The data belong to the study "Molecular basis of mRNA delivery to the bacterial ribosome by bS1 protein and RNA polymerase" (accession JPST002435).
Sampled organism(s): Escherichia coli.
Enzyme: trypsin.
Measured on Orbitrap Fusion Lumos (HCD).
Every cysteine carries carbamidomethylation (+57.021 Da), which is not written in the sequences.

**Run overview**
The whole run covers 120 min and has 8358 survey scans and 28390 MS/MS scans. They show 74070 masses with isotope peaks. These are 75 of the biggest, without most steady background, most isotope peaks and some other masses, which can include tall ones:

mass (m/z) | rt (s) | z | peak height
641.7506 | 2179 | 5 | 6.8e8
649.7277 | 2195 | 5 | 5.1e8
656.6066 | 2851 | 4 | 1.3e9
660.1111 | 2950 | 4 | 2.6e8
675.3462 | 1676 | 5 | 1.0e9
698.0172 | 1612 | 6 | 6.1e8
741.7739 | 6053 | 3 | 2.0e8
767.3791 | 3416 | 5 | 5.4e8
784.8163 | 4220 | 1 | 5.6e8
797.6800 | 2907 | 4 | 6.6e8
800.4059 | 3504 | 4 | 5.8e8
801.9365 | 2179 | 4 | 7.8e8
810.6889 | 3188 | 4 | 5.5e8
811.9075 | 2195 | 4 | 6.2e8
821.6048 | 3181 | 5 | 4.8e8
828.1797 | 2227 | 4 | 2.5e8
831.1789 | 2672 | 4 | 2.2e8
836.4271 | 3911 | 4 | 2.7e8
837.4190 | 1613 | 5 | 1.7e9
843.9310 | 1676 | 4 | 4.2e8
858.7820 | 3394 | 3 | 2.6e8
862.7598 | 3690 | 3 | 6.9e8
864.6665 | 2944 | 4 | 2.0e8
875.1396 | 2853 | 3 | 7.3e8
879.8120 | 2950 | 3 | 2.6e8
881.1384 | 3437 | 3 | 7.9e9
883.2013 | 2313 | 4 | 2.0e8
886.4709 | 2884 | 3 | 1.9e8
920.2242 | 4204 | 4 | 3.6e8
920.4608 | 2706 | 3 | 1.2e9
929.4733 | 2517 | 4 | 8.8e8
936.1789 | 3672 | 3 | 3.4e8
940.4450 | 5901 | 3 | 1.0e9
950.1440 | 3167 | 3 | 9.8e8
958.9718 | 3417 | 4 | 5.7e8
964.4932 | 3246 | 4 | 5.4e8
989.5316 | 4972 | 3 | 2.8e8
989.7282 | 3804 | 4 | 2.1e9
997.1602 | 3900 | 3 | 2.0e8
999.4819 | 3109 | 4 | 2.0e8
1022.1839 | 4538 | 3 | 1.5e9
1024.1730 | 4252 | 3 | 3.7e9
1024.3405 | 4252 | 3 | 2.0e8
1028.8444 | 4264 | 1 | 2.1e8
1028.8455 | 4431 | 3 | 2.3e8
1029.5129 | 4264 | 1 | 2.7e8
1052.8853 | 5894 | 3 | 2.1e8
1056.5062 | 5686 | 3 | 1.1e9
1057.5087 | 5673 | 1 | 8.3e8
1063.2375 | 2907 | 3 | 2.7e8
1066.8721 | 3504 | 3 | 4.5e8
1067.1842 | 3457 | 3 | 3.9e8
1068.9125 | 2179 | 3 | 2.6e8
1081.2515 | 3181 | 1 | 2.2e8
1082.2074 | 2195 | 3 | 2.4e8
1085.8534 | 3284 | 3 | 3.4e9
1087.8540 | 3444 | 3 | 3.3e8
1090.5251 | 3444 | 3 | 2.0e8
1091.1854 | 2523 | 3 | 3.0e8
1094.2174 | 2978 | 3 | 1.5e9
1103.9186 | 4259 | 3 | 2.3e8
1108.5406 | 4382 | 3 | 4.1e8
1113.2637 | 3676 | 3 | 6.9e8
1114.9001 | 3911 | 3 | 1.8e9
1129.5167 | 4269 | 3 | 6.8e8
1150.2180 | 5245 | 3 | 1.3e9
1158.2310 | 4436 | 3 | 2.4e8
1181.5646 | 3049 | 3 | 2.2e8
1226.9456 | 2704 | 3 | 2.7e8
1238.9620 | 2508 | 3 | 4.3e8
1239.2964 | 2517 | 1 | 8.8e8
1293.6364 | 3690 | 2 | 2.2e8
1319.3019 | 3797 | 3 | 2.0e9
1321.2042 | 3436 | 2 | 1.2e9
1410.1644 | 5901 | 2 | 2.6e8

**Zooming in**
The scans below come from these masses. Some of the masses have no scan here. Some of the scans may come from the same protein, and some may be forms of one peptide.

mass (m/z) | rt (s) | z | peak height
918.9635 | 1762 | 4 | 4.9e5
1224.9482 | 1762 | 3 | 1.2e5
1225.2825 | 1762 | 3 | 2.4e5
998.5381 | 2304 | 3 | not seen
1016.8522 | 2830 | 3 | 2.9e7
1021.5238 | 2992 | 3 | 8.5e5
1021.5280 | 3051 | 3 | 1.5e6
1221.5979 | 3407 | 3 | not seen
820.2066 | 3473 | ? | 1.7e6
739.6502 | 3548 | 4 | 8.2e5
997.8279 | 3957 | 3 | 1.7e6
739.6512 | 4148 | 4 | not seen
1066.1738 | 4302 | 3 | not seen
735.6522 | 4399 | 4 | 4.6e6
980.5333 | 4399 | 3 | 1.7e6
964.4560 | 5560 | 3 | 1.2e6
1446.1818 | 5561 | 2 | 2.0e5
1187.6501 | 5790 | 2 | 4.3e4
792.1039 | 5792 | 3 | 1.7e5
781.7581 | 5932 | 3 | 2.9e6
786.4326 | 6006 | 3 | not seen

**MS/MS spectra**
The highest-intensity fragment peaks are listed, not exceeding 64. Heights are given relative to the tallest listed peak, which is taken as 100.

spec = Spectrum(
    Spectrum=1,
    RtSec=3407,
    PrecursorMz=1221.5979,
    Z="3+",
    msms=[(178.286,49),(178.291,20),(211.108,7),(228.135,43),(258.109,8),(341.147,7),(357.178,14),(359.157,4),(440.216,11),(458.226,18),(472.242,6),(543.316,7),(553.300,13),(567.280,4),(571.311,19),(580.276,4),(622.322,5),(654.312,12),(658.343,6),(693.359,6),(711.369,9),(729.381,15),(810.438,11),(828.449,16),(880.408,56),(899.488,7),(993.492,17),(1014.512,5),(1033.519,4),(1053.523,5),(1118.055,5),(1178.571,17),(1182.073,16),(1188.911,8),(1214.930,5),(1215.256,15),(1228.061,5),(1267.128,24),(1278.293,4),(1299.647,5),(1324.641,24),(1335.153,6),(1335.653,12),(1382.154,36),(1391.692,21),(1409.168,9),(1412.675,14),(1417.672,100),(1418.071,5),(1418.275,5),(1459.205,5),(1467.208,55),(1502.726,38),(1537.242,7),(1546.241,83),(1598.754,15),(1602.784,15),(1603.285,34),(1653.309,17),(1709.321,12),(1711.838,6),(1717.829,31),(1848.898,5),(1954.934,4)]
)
Ion assignments: 567.28 -> y4, 654.31 -> y5 +S, 880.41 -> y7 +PE, 993.49 -> y8 +L, 1178.57 -> y10 +GQ, 1412.68 -> y12 +SF, 1598.75 -> y13 +W, 1711.84 -> y14 +I, 1848.90 -> y15 +H, 1053.52 -> y18++ +SGL, 1182.07 -> y20++ +EQ, 1267.13 -> y22++ +GI, 1324.64 -> y23++ +D, 1382.15 -> y24++ +D, 1417.67 -> y25++ +A, 1467.21 -> y26++ +V, 1502.73 -> y27++ +A, 1546.24 -> y28++ +S, 1602.78 -> y29++ +L, 1653.31 -> y30++ +T, 1717.83 -> y31++ +E, 228.14 -> b2 +VQ, 357.18 -> b3 +E, 458.23 -> b4 +T, 571.31 -> b5 +L, 658.34 -> b6 +S, 729.38 -> b7 +A, 828.45 -> b8 +V, 899.49 -> b9 +A, 1014.51 -> b10 +D, 1299.65 -> b13 +DGI, 1335.15 -> b25++, 1391.69 -> b26++ +L, 1409.17 -> y25-NH3++, 1537.24 -> y28-H2O++, 1709.32 -> y31-NH3++, 211.11 -> b2-NH3, 440.22 -> b4-H2O, 553.30 -> b5-H2O, 711.37 -> b7-H2O, 810.44 -> b8-H2O, 543.32 -> a5, 1215.26 -> precursor-H2O+++, 258.11 -> internal-QE, 341.15 -> internal-QET-H2O, 359.16 -> internal-QET, 472.24 -> internal-QETL, 1335.65 -> b25++ isotope, 1603.29 -> y29++ isotope
Best match: VQETLSAVADDGIEQSGLHIWSFGQLPESYEQK at M+1, probability 99%
Source protein: ATP-dependent RNA helicase HrpA (hrpA, P43329)

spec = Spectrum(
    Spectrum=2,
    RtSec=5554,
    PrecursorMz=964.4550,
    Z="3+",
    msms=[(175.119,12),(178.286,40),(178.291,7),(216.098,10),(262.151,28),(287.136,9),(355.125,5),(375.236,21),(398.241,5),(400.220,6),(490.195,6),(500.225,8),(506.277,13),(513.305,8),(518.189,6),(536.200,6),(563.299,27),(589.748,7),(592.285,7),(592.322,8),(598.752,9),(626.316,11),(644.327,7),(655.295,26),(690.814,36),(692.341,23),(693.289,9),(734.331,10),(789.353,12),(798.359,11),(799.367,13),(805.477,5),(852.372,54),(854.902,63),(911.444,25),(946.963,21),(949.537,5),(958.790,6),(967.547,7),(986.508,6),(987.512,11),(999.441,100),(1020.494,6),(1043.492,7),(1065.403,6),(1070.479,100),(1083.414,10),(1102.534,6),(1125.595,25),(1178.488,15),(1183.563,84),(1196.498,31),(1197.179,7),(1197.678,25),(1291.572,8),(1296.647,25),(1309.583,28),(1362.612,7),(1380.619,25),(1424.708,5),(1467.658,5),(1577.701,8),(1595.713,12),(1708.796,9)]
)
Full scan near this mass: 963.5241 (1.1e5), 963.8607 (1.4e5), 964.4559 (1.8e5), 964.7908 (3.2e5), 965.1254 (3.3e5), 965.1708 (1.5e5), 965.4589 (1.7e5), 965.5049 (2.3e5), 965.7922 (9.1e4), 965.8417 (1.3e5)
Ion assignments: 175.12 -> y1 +R, 262.15 -> y2 +S, 375.24 -> y3 +L, 506.28 -> y4 +M, 563.30 -> y5 +G, 692.34 -> y6 +E, 852.37 -> y7 +C, 999.44 -> y8 +F, 500.23 -> y8++, 1070.48 -> y9 +A, 1183.56 -> y10 +L, 592.29 -> y10++, 1296.65 -> y11 +I, 1424.71 -> y12 +Q, 536.20 -> b5, 1083.41 -> b10, 1196.50 -> b11 +L, 1309.58 -> b12 +L, 1380.62 -> b13 +A, 1467.66 -> b14 +S, 1595.71 -> b15 +Q, 1708.80 -> b16 +I, 355.13 -> b4-H2O, 518.19 -> b5-H2O, 1065.40 -> b10-H2O, 1178.49 -> b11-H2O, 1291.57 -> b12-H2O, 1362.61 -> b13-H2O, 1577.70 -> b15-H2O, 216.10 -> internal-SQ, 287.14 -> internal-ASQ, 400.22 -> internal-LASQ
Best match: EGEGYTTDETLLASQILAFCEGMLSR, probability 99%
Source protein: Nucleoid occlusion factor SlmA (slmA, Q8X580)

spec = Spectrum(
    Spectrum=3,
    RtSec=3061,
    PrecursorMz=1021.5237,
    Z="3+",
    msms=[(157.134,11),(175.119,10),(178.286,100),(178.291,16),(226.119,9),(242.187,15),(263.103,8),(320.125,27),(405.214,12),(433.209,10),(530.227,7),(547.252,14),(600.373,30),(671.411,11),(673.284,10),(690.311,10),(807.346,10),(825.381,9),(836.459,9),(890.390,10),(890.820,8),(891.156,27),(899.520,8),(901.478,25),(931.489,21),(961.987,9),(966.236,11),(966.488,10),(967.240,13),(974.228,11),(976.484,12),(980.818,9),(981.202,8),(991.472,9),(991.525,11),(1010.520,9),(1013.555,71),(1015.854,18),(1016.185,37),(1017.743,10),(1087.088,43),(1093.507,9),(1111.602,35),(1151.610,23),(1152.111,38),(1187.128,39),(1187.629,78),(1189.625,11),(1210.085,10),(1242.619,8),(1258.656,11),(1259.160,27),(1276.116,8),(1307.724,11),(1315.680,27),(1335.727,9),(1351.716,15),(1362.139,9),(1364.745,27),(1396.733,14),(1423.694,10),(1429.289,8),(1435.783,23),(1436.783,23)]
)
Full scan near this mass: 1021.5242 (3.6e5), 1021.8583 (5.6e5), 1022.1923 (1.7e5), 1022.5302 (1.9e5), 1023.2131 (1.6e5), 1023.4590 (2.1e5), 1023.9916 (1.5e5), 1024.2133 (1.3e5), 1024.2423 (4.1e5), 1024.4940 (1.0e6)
Ion assignments: 600.37 -> y6, 671.41 -> y7 +A, 899.52 -> y9 +DI, 1111.60 -> y11 +PD, 1307.72 -> y13 +PV, 1364.75 -> y14 +G, 1435.78 -> y15 +A, 836.46 -> y17++ +HV, 1013.56 -> y21++, 1087.09 -> y22++ +F, 1151.61 -> y23++ +E, 1187.13 -> y24++ +A, 1258.66 -> y25++ +E[+14.0157], 1315.68 -> y26++ +N, 263.10 -> b2 +FD, 320.13 -> b3 +G, 433.21 -> b4 +L, 547.25 -> b5 +N, 690.31 -> b6 +E[+14.0157], 890.39 -> b8 +AE, 976.48 -> b19++, 242.19 -> y2-H2O, 530.23 -> b5-NH3, 673.28 -> b6-NH3, 405.21 -> a4, 1015.85 -> precursor-NH3+++, 226.12 -> internal-AGP, 1016.19 -> precursor-NH3+++ isotope, 1152.11 -> y23++ isotope, 1187.63 -> y24++ isotope, 1259.16 -> y25++ isotope, 1436.78 -> y15 isotope
Best match: FDGLNE[+14.0157]AEFPGTVHVAGPVPDDIAPGSVLK, probability 90%
Source protein: PTS system glucitol/sorbitol-specific EIIA component (srlB, P05706)

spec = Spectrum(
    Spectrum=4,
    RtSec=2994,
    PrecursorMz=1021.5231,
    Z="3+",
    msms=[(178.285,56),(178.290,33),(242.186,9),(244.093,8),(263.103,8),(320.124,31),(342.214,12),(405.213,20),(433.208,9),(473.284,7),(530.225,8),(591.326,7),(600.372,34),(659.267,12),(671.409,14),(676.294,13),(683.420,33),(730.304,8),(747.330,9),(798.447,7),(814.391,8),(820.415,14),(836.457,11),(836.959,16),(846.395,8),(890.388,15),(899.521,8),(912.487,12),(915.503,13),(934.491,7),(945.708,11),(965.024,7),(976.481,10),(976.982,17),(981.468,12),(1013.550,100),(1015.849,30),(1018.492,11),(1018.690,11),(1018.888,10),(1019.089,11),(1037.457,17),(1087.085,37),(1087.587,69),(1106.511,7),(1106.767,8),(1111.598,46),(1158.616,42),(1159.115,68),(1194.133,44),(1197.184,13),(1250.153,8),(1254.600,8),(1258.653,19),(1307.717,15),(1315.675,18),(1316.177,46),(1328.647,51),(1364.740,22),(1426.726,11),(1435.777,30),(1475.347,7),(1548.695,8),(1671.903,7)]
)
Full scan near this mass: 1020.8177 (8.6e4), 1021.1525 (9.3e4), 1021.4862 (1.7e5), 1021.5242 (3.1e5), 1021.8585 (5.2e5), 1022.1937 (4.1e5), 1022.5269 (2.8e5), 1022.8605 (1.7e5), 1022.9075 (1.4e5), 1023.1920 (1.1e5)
The same precursor as scan 3. A modification may sit on another residue here, which would move the fragments between the two sites. The peaks in common include scan 3's y13, y14, y15, y17++, y21++, y22++, y25++ and y26++.
Ion assignments: 600.37 -> y6, 671.41 -> y7 +A, 899.52 -> y9 +DI, 1111.60 -> y11 +PD, 1307.72 -> y13 +PV, 1364.74 -> y14 +G, 1435.78 -> y15 +A, 1671.90 -> y17 +HV, 836.46 -> y17++, 965.02 -> y20++ +GTV, 1013.55 -> y21++ +P, 1087.09 -> y22++ +F, 1158.62 -> y23++ +E[+14.0157], 1194.13 -> y24++ +A, 1258.65 -> y25++ +E, 1315.68 -> y26++ +N, 263.10 -> b2 +FD, 320.12 -> b3 +G, 433.21 -> b4 +L, 676.29 -> b6 +NE, 747.33 -> b7 +A, 890.39 -> b8 +E[+14.0157], 1037.46 -> b9 +F, 814.39 -> b15++, 976.48 -> b19++, 242.19 -> y2-H2O, 530.23 -> b5-NH3, 659.27 -> b6-NH3, 730.30 -> b7-NH3, 405.21 -> a4, 1015.85 -> precursor-NH3+++, 244.09 -> internal-NE, 591.33 -> internal-PGTVHV, 836.96 -> y17++ isotope, 976.98 -> b19++ isotope, 1087.59 -> y22++ isotope, 1159.12 -> y23++ isotope, 1316.18 -> y26++ isotope
Best match: FDGLNEAE[+14.0157]FPGTVHVAGPVPDDIAPGSVLK, probability 90%
Source protein: PTS system glucitol/sorbitol-specific EIIA component (srlB, P05706)

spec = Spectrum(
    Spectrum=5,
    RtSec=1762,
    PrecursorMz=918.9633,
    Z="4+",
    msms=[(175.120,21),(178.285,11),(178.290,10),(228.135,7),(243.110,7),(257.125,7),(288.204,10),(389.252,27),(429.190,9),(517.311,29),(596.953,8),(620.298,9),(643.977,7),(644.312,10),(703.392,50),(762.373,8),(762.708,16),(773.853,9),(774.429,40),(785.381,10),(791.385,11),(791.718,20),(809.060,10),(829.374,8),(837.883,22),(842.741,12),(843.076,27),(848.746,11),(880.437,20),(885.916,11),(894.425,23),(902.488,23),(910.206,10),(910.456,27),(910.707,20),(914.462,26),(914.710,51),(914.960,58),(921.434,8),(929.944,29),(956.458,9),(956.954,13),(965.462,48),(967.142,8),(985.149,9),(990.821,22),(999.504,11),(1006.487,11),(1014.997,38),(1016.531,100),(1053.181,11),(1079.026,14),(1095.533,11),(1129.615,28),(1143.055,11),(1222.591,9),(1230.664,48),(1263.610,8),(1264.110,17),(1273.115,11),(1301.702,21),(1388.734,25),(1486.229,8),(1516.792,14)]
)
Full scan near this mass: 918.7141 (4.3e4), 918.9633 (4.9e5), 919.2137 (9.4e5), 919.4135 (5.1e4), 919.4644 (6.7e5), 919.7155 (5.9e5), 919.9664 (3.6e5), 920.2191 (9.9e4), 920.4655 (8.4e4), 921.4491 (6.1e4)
Ion assignments: 175.12 -> y1 +R, 288.20 -> y2 +L, 389.25 -> y3 +T, 517.31 -> y4 +Q, 703.39 -> y5 +W, 774.43 -> y6 +A, 902.49 -> y7 +Q, 1016.53 -> y8 +N, 1129.62 -> y9 +I, 1230.66 -> y10 +T, 1301.70 -> y11 +A, 1388.73 -> y12 +S, 1516.79 -> y13 +Q, 429.19 -> b3 +QYH, 257.13 -> b6+++ +PDK, 773.85 -> b14++, 837.88 -> b15++ +Q, 894.43 -> b16++ +L, 929.94 -> b17++ +A, 620.30 -> b17+++, 965.46 -> b18++ +A, 643.98 -> b18+++, 1015.00 -> b19++ +V, 1079.03 -> b20++ +Q, 1143.06 -> b21++ +Q, 762.37 -> b21+++, 791.39 -> b22+++ +S, 848.75 -> b24+++ +AT, 967.14 -> b27+++ +INQ, 990.82 -> b28+++ +A, 1095.53 -> b30+++ +WQ, 999.50 -> y8-NH3, 829.37 -> b15-NH3++, 885.92 -> b16-NH3++, 921.43 -> b17-NH3++, 956.46 -> b18-H2O++, 956.95 -> b18-NH3++, 1006.49 -> b19-NH3++, 1263.61 -> b24-H2O++, 1264.11 -> b24-NH3++, 914.46 -> precursor-H2O++++, 914.71 -> precursor-NH3++++, 228.14 -> internal-VQ, 243.11 -> internal-NQ, 644.31 -> b18+++ isotope, 762.71 -> b21+++ isotope, 791.72 -> b22+++ isotope, 914.96 -> precursor-NH3++++ isotope
Best match: QYHPDKFASGSQAEQLAAVQQSATINQAWQTLR, probability 99%
Source protein: Co-chaperone protein HscB (hscB, P0A6M1)

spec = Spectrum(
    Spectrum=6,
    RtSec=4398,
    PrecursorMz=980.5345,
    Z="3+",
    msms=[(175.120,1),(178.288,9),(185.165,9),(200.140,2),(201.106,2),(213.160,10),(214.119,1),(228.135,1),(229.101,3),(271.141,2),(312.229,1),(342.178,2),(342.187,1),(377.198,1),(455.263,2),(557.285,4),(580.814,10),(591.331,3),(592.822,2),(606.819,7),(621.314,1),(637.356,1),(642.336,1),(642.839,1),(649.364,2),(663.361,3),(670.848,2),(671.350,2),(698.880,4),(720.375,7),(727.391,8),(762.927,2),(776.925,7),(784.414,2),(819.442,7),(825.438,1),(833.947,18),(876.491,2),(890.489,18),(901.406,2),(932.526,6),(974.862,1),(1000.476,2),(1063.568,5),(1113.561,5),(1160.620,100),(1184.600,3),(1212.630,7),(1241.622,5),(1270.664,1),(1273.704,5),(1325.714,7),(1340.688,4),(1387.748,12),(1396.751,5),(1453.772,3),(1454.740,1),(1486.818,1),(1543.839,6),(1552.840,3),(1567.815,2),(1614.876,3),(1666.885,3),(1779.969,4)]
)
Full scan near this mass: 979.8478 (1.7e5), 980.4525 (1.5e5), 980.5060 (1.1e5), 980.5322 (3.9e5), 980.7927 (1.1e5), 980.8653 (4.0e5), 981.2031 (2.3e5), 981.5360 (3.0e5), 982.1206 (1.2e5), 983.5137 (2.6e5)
Ion assignments: 175.12 -> y1 +R, 377.20 -> y3 +MA, 591.33 -> y5 +TL, 720.38 -> y6 +E, 819.44 -> y7 +V, 932.53 -> y8 +L, 1063.57 -> y9 +M, 1160.62 -> y10 +P, 580.81 -> y10++, 1273.70 -> y11 +I, 637.36 -> y11++, 1387.75 -> y12 +N, 1486.82 -> y13 +V, 1543.84 -> y14 +G, 1614.88 -> y15 +A, 213.16 -> b2 +IV, 312.23 -> b3 +V, 1113.56 -> b9, 557.29 -> b9++, 1212.63 -> b10 +V, 606.82 -> b10++, 1325.71 -> b11 +I, 663.36 -> b11++, 1396.75 -> b12 +A, 698.88 -> b12++, 1453.77 -> b13 +G, 727.39 -> b13++, 1552.84 -> b14 +V, 776.93 -> b14++, 1666.89 -> b15 +N, 833.95 -> b15++, 1779.97 -> b16 +I, 890.49 -> b16++, 1184.60 -> y21-NH3++, 825.44 -> b15-NH3++, 185.17 -> a2, 974.86 -> precursor-NH3+++, 200.14 -> internal-NI-CO, 201.11 -> internal-PM-CO, 214.12 -> internal-VN, 228.14 -> internal-NI, 229.10 -> internal-PM, 271.14 -> internal-GVN, 342.18 -> internal-AGVN, 342.19 -> internal-IPM, 671.35 -> internal-PMLVET
Best match: IVVDKEHYEVIAGVNIPMLVETLMAR, probability 99%
Source protein: PTS system mannose-specific EIIAB component (manX, P69799)

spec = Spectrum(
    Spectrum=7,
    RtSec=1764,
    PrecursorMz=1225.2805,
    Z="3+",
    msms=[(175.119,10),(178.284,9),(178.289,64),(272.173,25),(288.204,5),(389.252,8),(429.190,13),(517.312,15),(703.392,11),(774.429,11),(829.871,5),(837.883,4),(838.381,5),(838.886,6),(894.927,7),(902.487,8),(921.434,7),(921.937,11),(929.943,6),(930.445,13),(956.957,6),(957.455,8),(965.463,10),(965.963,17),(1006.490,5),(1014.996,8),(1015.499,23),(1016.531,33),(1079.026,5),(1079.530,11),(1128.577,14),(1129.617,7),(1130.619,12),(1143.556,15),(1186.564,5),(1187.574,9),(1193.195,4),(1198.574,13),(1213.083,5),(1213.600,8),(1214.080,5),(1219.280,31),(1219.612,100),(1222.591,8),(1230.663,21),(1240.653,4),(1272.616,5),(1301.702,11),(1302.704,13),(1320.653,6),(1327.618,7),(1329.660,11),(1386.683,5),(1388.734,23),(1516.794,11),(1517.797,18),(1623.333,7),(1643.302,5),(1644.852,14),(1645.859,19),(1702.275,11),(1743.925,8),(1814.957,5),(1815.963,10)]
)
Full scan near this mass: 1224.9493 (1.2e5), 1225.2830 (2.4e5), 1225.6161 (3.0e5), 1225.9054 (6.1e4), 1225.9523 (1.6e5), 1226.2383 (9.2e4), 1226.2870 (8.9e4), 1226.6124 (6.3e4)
Ion assignments: 175.12 -> y1 +R, 288.20 -> y2 +L, 389.25 -> y3 +T, 517.31 -> y4 +Q, 703.39 -> y5 +W, 774.43 -> y6 +A, 902.49 -> y7 +Q, 1016.53 -> y8 +N, 1129.62 -> y9 +I, 1230.66 -> y10 +T, 1301.70 -> y11 +A, 1388.73 -> y12 +S, 1516.79 -> y13 +Q, 1644.85 -> y14 +Q, 1743.93 -> y15 +V, 1814.96 -> y16 +A, 429.19 -> b3 +QYH, 837.88 -> b15++, 929.94 -> b17++ +LA, 965.46 -> b18++ +A, 1015.00 -> b19++ +V, 1079.03 -> b20++ +Q, 1186.56 -> b22++ +QS, 1272.62 -> b24++ +AT, 921.43 -> b17-NH3++, 956.96 -> b18-NH3++, 1006.49 -> b19-NH3++, 1213.08 -> b23-H2O++, 1320.65 -> b25-NH3++, 1219.28 -> precursor-NH3+++, 838.38 -> b15++ isotope, 838.89 -> b15++ 2nd isotope, 921.94 -> b17-NH3++ isotope, 930.45 -> b17++ isotope, 957.46 -> b18-NH3++ isotope, 965.96 -> b18++ isotope, 1015.50 -> b19++ isotope, 1079.53 -> b20++ isotope, 1130.62 -> y9 isotope, 1219.61 -> precursor-NH3+++ isotope, 1302.70 -> y11 isotope, 1517.80 -> y13 isotope, 1645.86 -> y14 isotope, 1815.96 -> y16 isotope
Best match: QYHPDKFASGSQAEQLAAVQQSATINQAWQTLR at M+1, probability 85%; else other, probability 15%
Source protein: Co-chaperone protein HscB (hscB, P0A6M1)

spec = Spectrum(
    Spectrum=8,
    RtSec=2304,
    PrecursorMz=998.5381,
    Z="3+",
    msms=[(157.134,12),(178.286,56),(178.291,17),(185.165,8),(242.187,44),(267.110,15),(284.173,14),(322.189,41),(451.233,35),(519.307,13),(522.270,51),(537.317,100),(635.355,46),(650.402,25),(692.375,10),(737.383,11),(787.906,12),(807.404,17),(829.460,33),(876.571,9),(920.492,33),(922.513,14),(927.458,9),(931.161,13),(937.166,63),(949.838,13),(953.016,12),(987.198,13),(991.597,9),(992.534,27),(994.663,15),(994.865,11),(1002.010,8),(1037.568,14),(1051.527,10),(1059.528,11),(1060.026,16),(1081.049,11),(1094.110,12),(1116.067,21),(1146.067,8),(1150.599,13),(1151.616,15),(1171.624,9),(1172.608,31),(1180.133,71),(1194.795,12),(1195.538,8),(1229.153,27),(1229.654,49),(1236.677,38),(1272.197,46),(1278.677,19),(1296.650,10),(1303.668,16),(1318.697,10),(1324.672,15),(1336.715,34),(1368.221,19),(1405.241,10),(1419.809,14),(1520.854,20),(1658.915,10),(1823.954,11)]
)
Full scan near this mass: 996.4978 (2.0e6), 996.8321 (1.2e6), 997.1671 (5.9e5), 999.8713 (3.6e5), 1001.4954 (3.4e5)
Ion assignments: 284.17 -> y2 +HK, 537.32 -> y5 +PGV, 650.40 -> y6 +I, 876.57 -> y8 +LI, 991.60 -> y9 +D, 1419.81 -> y14, 1520.85 -> y15 +T, 829.46 -> y16++ +H, 922.51 -> y18++ +SV, 1037.57 -> y20++ +MV, 1094.11 -> y21++ +I, 1151.62 -> y22++ +D, 1180.13 -> y23++ +G, 1236.68 -> y24++ +I, 1272.20 -> y25++ +A, 1405.24 -> y27++ +HE, 937.17 -> y27+++, 322.19 -> b3 +ALH, 451.23 -> b4 +E, 522.27 -> b5 +A, 635.36 -> b6 +I, 692.38 -> b7 +G, 807.40 -> b8 +D, 920.49 -> b9 +I, 1051.53 -> b10 +M, 1150.60 -> b11 +V, 737.38 -> b14++ +SVH, 787.91 -> b15++ +T, 1002.01 -> b20++, 1059.53 -> b21++ +D, 1116.07 -> b22++ +L, 1172.61 -> b23++ +I, 1229.15 -> b24++ +I, 1171.62 -> y23-NH3++, 1318.70 -> b13-H2O, 157.13 -> a2, 992.53 -> precursor-H2O+++, 267.11 -> internal-HE, 1060.03 -> b21++ isotope, 1229.65 -> b24++ isotope
Best match: ALHEAIGDIMVSVHTGNGSIDLIIPGVHK, probability 99%
Source protein: 5-amino-6-(5-phospho-D-ribitylamino)uracil phosphatase YbjI (ybjI, P75809)

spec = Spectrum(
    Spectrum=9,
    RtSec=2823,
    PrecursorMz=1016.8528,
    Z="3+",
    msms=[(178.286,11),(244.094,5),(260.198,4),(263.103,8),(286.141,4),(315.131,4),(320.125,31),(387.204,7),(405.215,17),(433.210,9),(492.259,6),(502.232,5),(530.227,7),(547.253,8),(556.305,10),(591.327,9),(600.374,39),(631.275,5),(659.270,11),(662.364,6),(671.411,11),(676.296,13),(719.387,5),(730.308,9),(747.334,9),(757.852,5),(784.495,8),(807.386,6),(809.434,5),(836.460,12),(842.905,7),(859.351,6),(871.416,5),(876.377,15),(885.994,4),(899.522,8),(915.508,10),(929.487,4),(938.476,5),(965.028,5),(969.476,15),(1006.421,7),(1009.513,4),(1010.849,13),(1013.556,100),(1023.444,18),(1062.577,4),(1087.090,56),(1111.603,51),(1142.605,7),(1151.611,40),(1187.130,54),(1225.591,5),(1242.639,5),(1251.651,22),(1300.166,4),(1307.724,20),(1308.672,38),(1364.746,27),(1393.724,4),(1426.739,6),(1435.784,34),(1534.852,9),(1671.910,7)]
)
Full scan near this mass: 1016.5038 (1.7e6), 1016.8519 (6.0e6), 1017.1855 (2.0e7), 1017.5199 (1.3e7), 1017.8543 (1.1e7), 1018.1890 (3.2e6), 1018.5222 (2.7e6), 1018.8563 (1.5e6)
Against scan 4, this peptide measures about 14.01 Da lighter. The peaks in common include that scan's y13, y14, y15, y17, y17++, y20++, y21++ and y22++. Shifted by that mass, divided by the ion's charge: that scan's b8 to 876.38, b9 to 1023.44, b15++ to 807.39, b19++ to 969.48, y23++ to 1151.61.
Ion assignments: 260.20 -> y2 +LK, 600.37 -> y6, 671.41 -> y7 +A, 784.50 -> y8 +I, 899.52 -> y9 +D, 1111.60 -> y11 +PD, 556.31 -> y11++, 1307.72 -> y13 +PV, 1364.75 -> y14 +G, 1435.78 -> y15 +A, 1534.85 -> y16 +V, 1671.91 -> y17 +H, 836.46 -> y17++, 885.99 -> y18++ +V, 965.03 -> y20++ +GT, 1013.56 -> y21++ +P, 1087.09 -> y22++ +F, 1151.61 -> y23++ +E, 1187.13 -> y24++ +A, 1251.65 -> y25++ +E, 1308.67 -> y26++ +N, 1393.72 -> y28++ +GL, 929.49 -> y28+++, 263.10 -> b2 +FD, 320.13 -> b3 +G, 433.21 -> b4 +L, 547.25 -> b5 +N, 676.30 -> b6 +E, 747.33 -> b7 +A, 876.38 -> b8 +E, 1023.44 -> b9 +F, 757.85 -> b14++, 807.39 -> b15++ +V, 842.91 -> b16++ +A, 871.42 -> b17++ +G, 969.48 -> b19++ +PV, 1142.61 -> y23-H2O++, 1242.64 -> y25-H2O++, 1300.17 -> y26-NH3++, 530.23 -> b5-NH3, 659.27 -> b6-NH3, 730.31 -> b7-NH3, 859.35 -> b8-NH3, 1006.42 -> b9-NH3, 405.22 -> a4, 1010.85 -> precursor-H2O+++, 244.09 -> internal-NE, 286.14 -> internal-DGL, 315.13 -> internal-NEA, 492.26 -> internal-PGTVH, 591.33 -> internal-PGTVHV
Best match: FDGLNEAEFPGTVHVAGPVPDDIAPGSVLK, probability 99%
Source protein: PTS system glucitol/sorbitol-specific EIIA component (srlB, P05706)

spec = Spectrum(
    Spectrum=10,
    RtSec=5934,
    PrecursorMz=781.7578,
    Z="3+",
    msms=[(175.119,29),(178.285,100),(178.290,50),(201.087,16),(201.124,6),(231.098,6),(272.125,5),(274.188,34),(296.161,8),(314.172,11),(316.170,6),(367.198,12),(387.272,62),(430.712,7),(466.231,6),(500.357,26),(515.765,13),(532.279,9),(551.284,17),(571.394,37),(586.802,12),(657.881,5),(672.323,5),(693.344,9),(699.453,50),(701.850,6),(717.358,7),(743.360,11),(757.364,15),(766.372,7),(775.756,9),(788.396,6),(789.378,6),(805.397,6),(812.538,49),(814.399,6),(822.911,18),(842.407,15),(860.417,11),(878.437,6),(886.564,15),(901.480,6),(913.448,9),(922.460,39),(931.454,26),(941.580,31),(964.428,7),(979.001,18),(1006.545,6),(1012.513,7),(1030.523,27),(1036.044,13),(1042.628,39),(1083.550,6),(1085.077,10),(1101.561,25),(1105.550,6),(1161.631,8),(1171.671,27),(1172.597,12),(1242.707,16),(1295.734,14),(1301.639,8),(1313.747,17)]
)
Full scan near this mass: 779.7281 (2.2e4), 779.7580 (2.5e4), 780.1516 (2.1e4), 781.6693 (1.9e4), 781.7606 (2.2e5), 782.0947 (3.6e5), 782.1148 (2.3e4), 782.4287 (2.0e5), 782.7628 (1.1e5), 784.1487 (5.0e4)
Ion assignments: 175.12 -> y1 +R, 274.19 -> y2 +V, 387.27 -> y3 +L, 500.36 -> y4 +L, 571.39 -> y5 +A, 699.45 -> y6 +Q, 812.54 -> y7 +L, 941.58 -> y8 +E, 1042.63 -> y9 +T, 1171.67 -> y10 +E, 1242.71 -> y11 +A, 1313.75 -> y12 +A, 201.09 -> b2 +EA, 314.17 -> b3 +L, 532.28 -> b5 +AF, 789.38 -> b7 +EQ, 860.42 -> b8 +A, 931.45 -> b9 +A, 1030.52 -> b10 +V, 1101.56 -> b11 +A, 1172.60 -> b12 +A, 1301.64 -> b13 +E, 1295.73 -> y12-H2O, 1006.55 -> y19-H2O++, 296.16 -> b3-H2O, 367.20 -> b4-H2O, 842.41 -> b8-H2O, 913.45 -> b9-H2O, 1012.51 -> b10-H2O, 1083.55 -> b11-H2O, 775.76 -> precursor-H2O+++, 231.10 -> internal-ET, 272.13 -> internal-AAE
Best match: EALAFEQAAVAAETELQALLVR, probability 99%
Source protein: tRNA pseudouridine synthase D (truD, Q57261)

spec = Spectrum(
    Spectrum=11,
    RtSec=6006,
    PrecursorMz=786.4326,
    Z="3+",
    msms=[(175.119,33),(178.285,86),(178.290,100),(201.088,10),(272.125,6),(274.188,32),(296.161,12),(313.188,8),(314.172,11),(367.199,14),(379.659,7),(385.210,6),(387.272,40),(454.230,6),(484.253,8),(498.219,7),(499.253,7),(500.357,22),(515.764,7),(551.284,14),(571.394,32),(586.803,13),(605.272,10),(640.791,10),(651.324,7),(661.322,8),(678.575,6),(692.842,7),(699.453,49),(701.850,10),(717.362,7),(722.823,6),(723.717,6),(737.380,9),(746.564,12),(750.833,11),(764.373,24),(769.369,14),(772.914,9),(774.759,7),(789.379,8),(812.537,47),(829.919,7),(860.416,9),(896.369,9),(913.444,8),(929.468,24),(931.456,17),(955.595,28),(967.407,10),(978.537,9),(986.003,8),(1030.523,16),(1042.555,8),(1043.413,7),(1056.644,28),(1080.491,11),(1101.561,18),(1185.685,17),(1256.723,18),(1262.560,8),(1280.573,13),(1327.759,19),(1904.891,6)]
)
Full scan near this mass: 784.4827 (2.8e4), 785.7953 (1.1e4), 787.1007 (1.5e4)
Against scan 10, this peptide measures about 14.02 Da heavier. Shared peaks include that scan's b11, y1, y2, y3, y4, y5, y6 and y7. Moved by the same mass: scan 10's y8 to 955.60, y9 to 1056.64, y10 to 1185.69, y11 to 1256.72, y12 to 1327.76.
Ion assignments: 175.12 -> y1 +R, 274.19 -> y2 +V, 387.27 -> y3 +L, 500.36 -> y4 +L, 571.39 -> y5 +A, 699.45 -> y6 +Q, 812.54 -> y7 +L, 955.60 -> y8 +E[+14.0157], 1056.64 -> y9 +T, 1185.69 -> y10 +E, 1256.72 -> y11 +A, 1327.76 -> y12 +A, 201.09 -> b2 +EA, 314.17 -> b3 +L, 385.21 -> b4 +A, 661.32 -> b6 +FE, 789.38 -> b7 +Q, 860.42 -> b8 +A, 931.46 -> b9 +A, 1030.52 -> b10 +V, 1101.56 -> b11 +A, 978.54 -> y18-NH3++, 296.16 -> b3-H2O, 367.20 -> b4-H2O, 913.44 -> b9-H2O, 272.13 -> internal-AAE, 313.19 -> internal-LQA
Best match: EALAFEQAAVAAETE[+14.0157]LQALLVR, probability 90%
Source protein: tRNA pseudouridine synthase D (truD, Q57261)

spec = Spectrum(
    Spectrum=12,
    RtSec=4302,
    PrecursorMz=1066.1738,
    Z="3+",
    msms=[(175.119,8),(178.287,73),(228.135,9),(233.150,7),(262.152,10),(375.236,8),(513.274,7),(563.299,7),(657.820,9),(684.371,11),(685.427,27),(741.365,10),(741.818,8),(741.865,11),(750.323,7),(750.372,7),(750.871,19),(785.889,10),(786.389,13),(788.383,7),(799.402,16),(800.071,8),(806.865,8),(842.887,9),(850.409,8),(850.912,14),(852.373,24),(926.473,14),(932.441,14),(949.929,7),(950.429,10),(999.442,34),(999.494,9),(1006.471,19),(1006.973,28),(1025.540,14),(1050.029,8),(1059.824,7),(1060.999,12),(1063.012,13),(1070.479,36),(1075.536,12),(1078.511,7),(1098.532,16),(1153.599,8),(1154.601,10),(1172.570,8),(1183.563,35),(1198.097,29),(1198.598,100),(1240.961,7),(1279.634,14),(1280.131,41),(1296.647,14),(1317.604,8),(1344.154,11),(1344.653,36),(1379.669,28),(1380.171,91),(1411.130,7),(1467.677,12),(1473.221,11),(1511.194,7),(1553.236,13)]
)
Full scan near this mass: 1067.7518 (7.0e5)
Ion assignments: 175.12 -> y1 +R, 262.15 -> y2 +S, 375.24 -> y3 +L, 563.30 -> y5 +GM, 852.37 -> y7 +CE, 999.44 -> y8 +F, 1070.48 -> y9 +A, 1183.56 -> y10 +L, 1296.65 -> y11 +I, 750.32 -> b13++, 806.87 -> b14++ +L, 949.93 -> b17++ +ASQ, 1006.47 -> b18++ +I, 1063.01 -> b19++ +L, 1098.53 -> b20++ +A, 1344.15 -> y24-H2O++, 1059.82 -> precursor-NH3+++, 950.43 -> b17++ isotope, 1006.97 -> b18++ isotope, 1344.65 -> y24-H2O++ isotope
Best match: M[+15.9949]REGEGYTTDETLLASQILAFCEGMLSR at M+2, probability 90%
Source protein: Nucleoid occlusion factor SlmA (slmA, Q8X580)

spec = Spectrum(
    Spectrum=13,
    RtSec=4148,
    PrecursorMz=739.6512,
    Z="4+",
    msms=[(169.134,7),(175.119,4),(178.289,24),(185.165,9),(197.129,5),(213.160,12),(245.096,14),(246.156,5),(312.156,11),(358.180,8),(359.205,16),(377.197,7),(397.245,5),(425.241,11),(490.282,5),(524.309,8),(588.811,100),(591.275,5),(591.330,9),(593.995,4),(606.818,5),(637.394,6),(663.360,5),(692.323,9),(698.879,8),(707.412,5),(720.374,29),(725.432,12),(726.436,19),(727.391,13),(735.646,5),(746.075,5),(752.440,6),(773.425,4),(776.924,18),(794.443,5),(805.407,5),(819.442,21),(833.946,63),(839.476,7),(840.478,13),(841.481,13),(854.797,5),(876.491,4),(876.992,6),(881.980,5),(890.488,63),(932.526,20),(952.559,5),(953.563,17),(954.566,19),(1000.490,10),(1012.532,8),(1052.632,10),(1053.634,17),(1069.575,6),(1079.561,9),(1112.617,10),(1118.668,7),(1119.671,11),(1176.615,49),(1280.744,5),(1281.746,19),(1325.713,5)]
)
Relative to scan 6, this peptide measures about 15.99 Da heavier. Shared peaks include that scan's b15++, b16++, y1, y3, y5, y6, y7 and y8. Shifted by that mass, divided by the ion's charge: scan 6's y9 to 1079.56, y10 to 1176.62, y10++ to 588.81.
Ion assignments: 175.12 -> y1 +R, 246.16 -> y2 +A, 377.20 -> y3 +M, 490.28 -> y4 +L, 591.33 -> y5 +T, 720.37 -> y6 +E, 819.44 -> y7 +V, 932.53 -> y8 +L, 1079.56 -> y9 +M[+15.9949], 1176.62 -> y10 +P, 588.81 -> y10++, 213.16 -> b2 +IV, 606.82 -> b10++, 1325.71 -> b11 +I, 663.36 -> b11++, 698.88 -> b12++ +A, 727.39 -> b13++ +G, 776.92 -> b14++ +V, 833.95 -> b15++ +N, 890.49 -> b16++ +I, 594.00 -> b16+++, 1012.53 -> b18++ +PM[+15.9949], 746.08 -> b20+++ +LV, 1112.62 -> y10-CH4SO, 881.98 -> b16-NH3++, 185.17 -> a2, 245.10 -> internal-PM[+15.9949], 358.18 -> internal-IPM[+15.9949]
Best match: IVVDKEHYEVIAGVNIPM[+15.9949]LVETLMAR, probability 99%
Source protein: PTS system mannose-specific EIIAB component (manX, P69799)

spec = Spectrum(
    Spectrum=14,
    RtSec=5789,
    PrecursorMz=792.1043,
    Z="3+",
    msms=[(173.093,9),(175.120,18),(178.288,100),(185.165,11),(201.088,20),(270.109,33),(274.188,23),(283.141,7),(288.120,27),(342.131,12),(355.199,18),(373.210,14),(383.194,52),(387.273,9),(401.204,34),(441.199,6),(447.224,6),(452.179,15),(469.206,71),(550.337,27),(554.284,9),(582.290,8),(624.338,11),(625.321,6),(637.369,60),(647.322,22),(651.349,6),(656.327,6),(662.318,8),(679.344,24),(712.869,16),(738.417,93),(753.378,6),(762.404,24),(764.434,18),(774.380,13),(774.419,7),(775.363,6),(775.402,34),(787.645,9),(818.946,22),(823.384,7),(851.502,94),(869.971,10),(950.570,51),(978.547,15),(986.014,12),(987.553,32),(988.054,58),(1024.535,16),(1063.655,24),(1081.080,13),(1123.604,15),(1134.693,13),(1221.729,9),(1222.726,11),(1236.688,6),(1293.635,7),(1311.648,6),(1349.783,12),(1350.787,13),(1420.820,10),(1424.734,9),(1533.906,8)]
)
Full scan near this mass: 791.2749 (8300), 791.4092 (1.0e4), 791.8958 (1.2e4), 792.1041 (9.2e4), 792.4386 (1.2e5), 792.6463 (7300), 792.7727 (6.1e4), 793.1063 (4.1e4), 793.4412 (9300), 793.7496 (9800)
Ion assignments: 175.12 -> y1 +R, 274.19 -> y2 +V, 387.27 -> y3 +L, 550.34 -> y4 +Y, 637.37 -> y5 +S, 738.42 -> y6 +T, 851.50 -> y7 +L, 950.57 -> y8 +V, 1063.66 -> y9 +L, 1134.69 -> y10 +A, 1221.73 -> y11 +S, 1349.78 -> y13 +GA, 1420.82 -> y14 +A, 1533.91 -> y15 +I, 987.55 -> y19++, 201.09 -> b2 +AE, 288.12 -> b3 +S, 401.20 -> b4 +I, 1311.65 -> b14, 1424.73 -> b15 +L, 978.55 -> y19-H2O++, 270.11 -> b3-H2O, 383.19 -> b4-H2O, 823.38 -> b8-H2O, 1293.64 -> b14-H2O, 173.09 -> a2, 373.21 -> a4, 342.13 -> internal-PED, 441.20 -> internal-PEDV, 554.28 -> internal-PEDVI, 625.32 -> internal-PEDVIA, 988.05 -> y19++ isotope, 1222.73 -> y11 isotope, 1350.79 -> y13 isotope
Best match: AESIPEDVIAGASALVLTSYLVR, probability 99%
Source protein: Guanosine-inosine kinase (gsk, P0AEW8)

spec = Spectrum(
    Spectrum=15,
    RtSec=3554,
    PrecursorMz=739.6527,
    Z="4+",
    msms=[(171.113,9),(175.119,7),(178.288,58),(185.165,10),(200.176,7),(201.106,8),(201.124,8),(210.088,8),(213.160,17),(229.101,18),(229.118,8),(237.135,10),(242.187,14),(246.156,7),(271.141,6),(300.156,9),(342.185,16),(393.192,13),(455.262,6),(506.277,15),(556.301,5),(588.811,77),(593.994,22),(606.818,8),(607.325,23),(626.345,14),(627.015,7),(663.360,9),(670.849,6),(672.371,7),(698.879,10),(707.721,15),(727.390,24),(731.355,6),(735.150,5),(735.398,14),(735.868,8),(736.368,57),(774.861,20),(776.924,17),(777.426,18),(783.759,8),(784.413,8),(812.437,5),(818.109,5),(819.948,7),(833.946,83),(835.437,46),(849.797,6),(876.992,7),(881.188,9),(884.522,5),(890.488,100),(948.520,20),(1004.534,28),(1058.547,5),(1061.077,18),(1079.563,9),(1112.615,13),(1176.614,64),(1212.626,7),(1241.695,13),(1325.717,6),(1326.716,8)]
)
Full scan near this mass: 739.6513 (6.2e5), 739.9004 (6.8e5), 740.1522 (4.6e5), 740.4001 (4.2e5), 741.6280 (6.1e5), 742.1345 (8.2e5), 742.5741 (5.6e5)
The same precursor as scan 13, but 10 min earlier. A modification may sit on another residue here, which would move the fragments between the two sites. Recurring here: that scan's b15++, b16++, b16+++, y1, y2, y9, y10 and y10++.
Ion assignments: 175.12 -> y1 +R, 246.16 -> y2 +A, 393.19 -> y3 +M[+15.9949], 506.28 -> y4 +L, 607.33 -> y5 +T, 736.37 -> y6 +E, 835.44 -> y7 +V, 948.52 -> y8 +L, 1079.56 -> y9 +M, 1176.61 -> y10 +P, 588.81 -> y10++, 213.16 -> b2 +IV, 1212.63 -> b10, 606.82 -> b10++, 1325.72 -> b11 +I, 663.36 -> b11++, 698.88 -> b12++ +A, 727.39 -> b13++ +G, 776.92 -> b14++ +V, 833.95 -> b15++ +N, 556.30 -> b15+++, 890.49 -> b16++ +I, 593.99 -> b16+++, 626.35 -> b17+++ +P, 1004.53 -> b18++ +M, 1061.08 -> b19++ +L, 707.72 -> b19+++, 783.76 -> b21+++ +VE, 672.37 -> y6-CH4SO, 884.52 -> y8-CH4SO, 1112.62 -> y10-CH4SO, 185.17 -> a2, 735.15 -> precursor-H2O++++, 735.40 -> precursor-NH3++++, 201.11 -> internal-PM-CO, 201.12 -> internal-EV-CO, 229.10 -> internal-PM, 229.12 -> internal-EV, 271.14 -> internal-GVN, 342.19 -> internal-IPM, 777.43 -> b14++ isotope, 1326.72 -> b11 isotope
Best match: IVVDKEHYEVIAGVNIPMLVETLM[+15.9949]AR, probability 99%
Source protein: PTS system mannose-specific EIIAB component (manX, P69799)

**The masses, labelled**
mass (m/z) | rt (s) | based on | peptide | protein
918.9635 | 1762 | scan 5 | QYHPDKFASGSQAEQLAAVQQSATINQAWQTLR | hscB
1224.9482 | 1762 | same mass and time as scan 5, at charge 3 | QYHPDKFASGSQAEQLAAVQQSATINQAWQTLR | hscB
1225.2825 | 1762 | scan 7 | QYHPDKFASGSQAEQLAAVQQSATINQAWQTLR at M+1 | hscB
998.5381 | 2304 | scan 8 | ALHEAIGDIMVSVHTGNGSIDLIIPGVHK | ybjI
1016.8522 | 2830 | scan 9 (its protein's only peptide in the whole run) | FDGLNEAEFPGTVHVAGPVPDDIAPGSVLK | srlB (rests on one peptide)
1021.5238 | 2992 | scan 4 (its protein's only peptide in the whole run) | FDGLNEAE[+14.0157]FPGTVHVAGPVPDDIAPGSVLK | srlB (rests on one peptide)
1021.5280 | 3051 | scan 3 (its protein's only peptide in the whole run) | FDGLNE[+14.0157]AEFPGTVHVAGPVPDDIAPGSVLK | srlB (rests on one peptide)
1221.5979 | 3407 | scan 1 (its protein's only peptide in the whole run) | VQETLSAVADDGIEQSGLHIWSFGQLPESYEQK at M+1 | hrpA (rests on one peptide)
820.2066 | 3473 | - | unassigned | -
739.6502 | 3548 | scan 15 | IVVDKEHYEVIAGVNIPMLVETLM[+15.9949]AR | manX
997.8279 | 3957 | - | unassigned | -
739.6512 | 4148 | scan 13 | IVVDKEHYEVIAGVNIPM[+15.9949]LVETLMAR | manX
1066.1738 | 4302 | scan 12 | M[+15.9949]REGEGYTTDETLLASQILAFCEGMLSR at M+2 | slmA
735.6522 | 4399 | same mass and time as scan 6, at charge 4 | IVVDKEHYEVIAGVNIPMLVETLMAR | manX
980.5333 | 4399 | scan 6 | IVVDKEHYEVIAGVNIPMLVETLMAR | manX
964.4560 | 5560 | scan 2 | EGEGYTTDETLLASQILAFCEGMLSR | slmA
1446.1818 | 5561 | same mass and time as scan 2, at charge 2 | EGEGYTTDETLLASQILAFCEGMLSR | slmA
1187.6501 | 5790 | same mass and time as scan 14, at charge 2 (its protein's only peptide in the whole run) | AESIPEDVIAGASALVLTSYLVR | gsk (rests on one peptide)
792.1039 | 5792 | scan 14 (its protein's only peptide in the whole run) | AESIPEDVIAGASALVLTSYLVR | gsk (rests on one peptide)
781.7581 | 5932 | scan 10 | EALAFEQAAVAAETELQALLVR | truD
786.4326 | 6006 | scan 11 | EALAFEQAAVAAETE[+14.0157]LQALLVR | truD

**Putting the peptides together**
- Scans 2 and 12: 2 peptides of Nucleoid occlusion factor SlmA (slmA, Q8X580). These scans cover residues 145-172 of its 198 residues.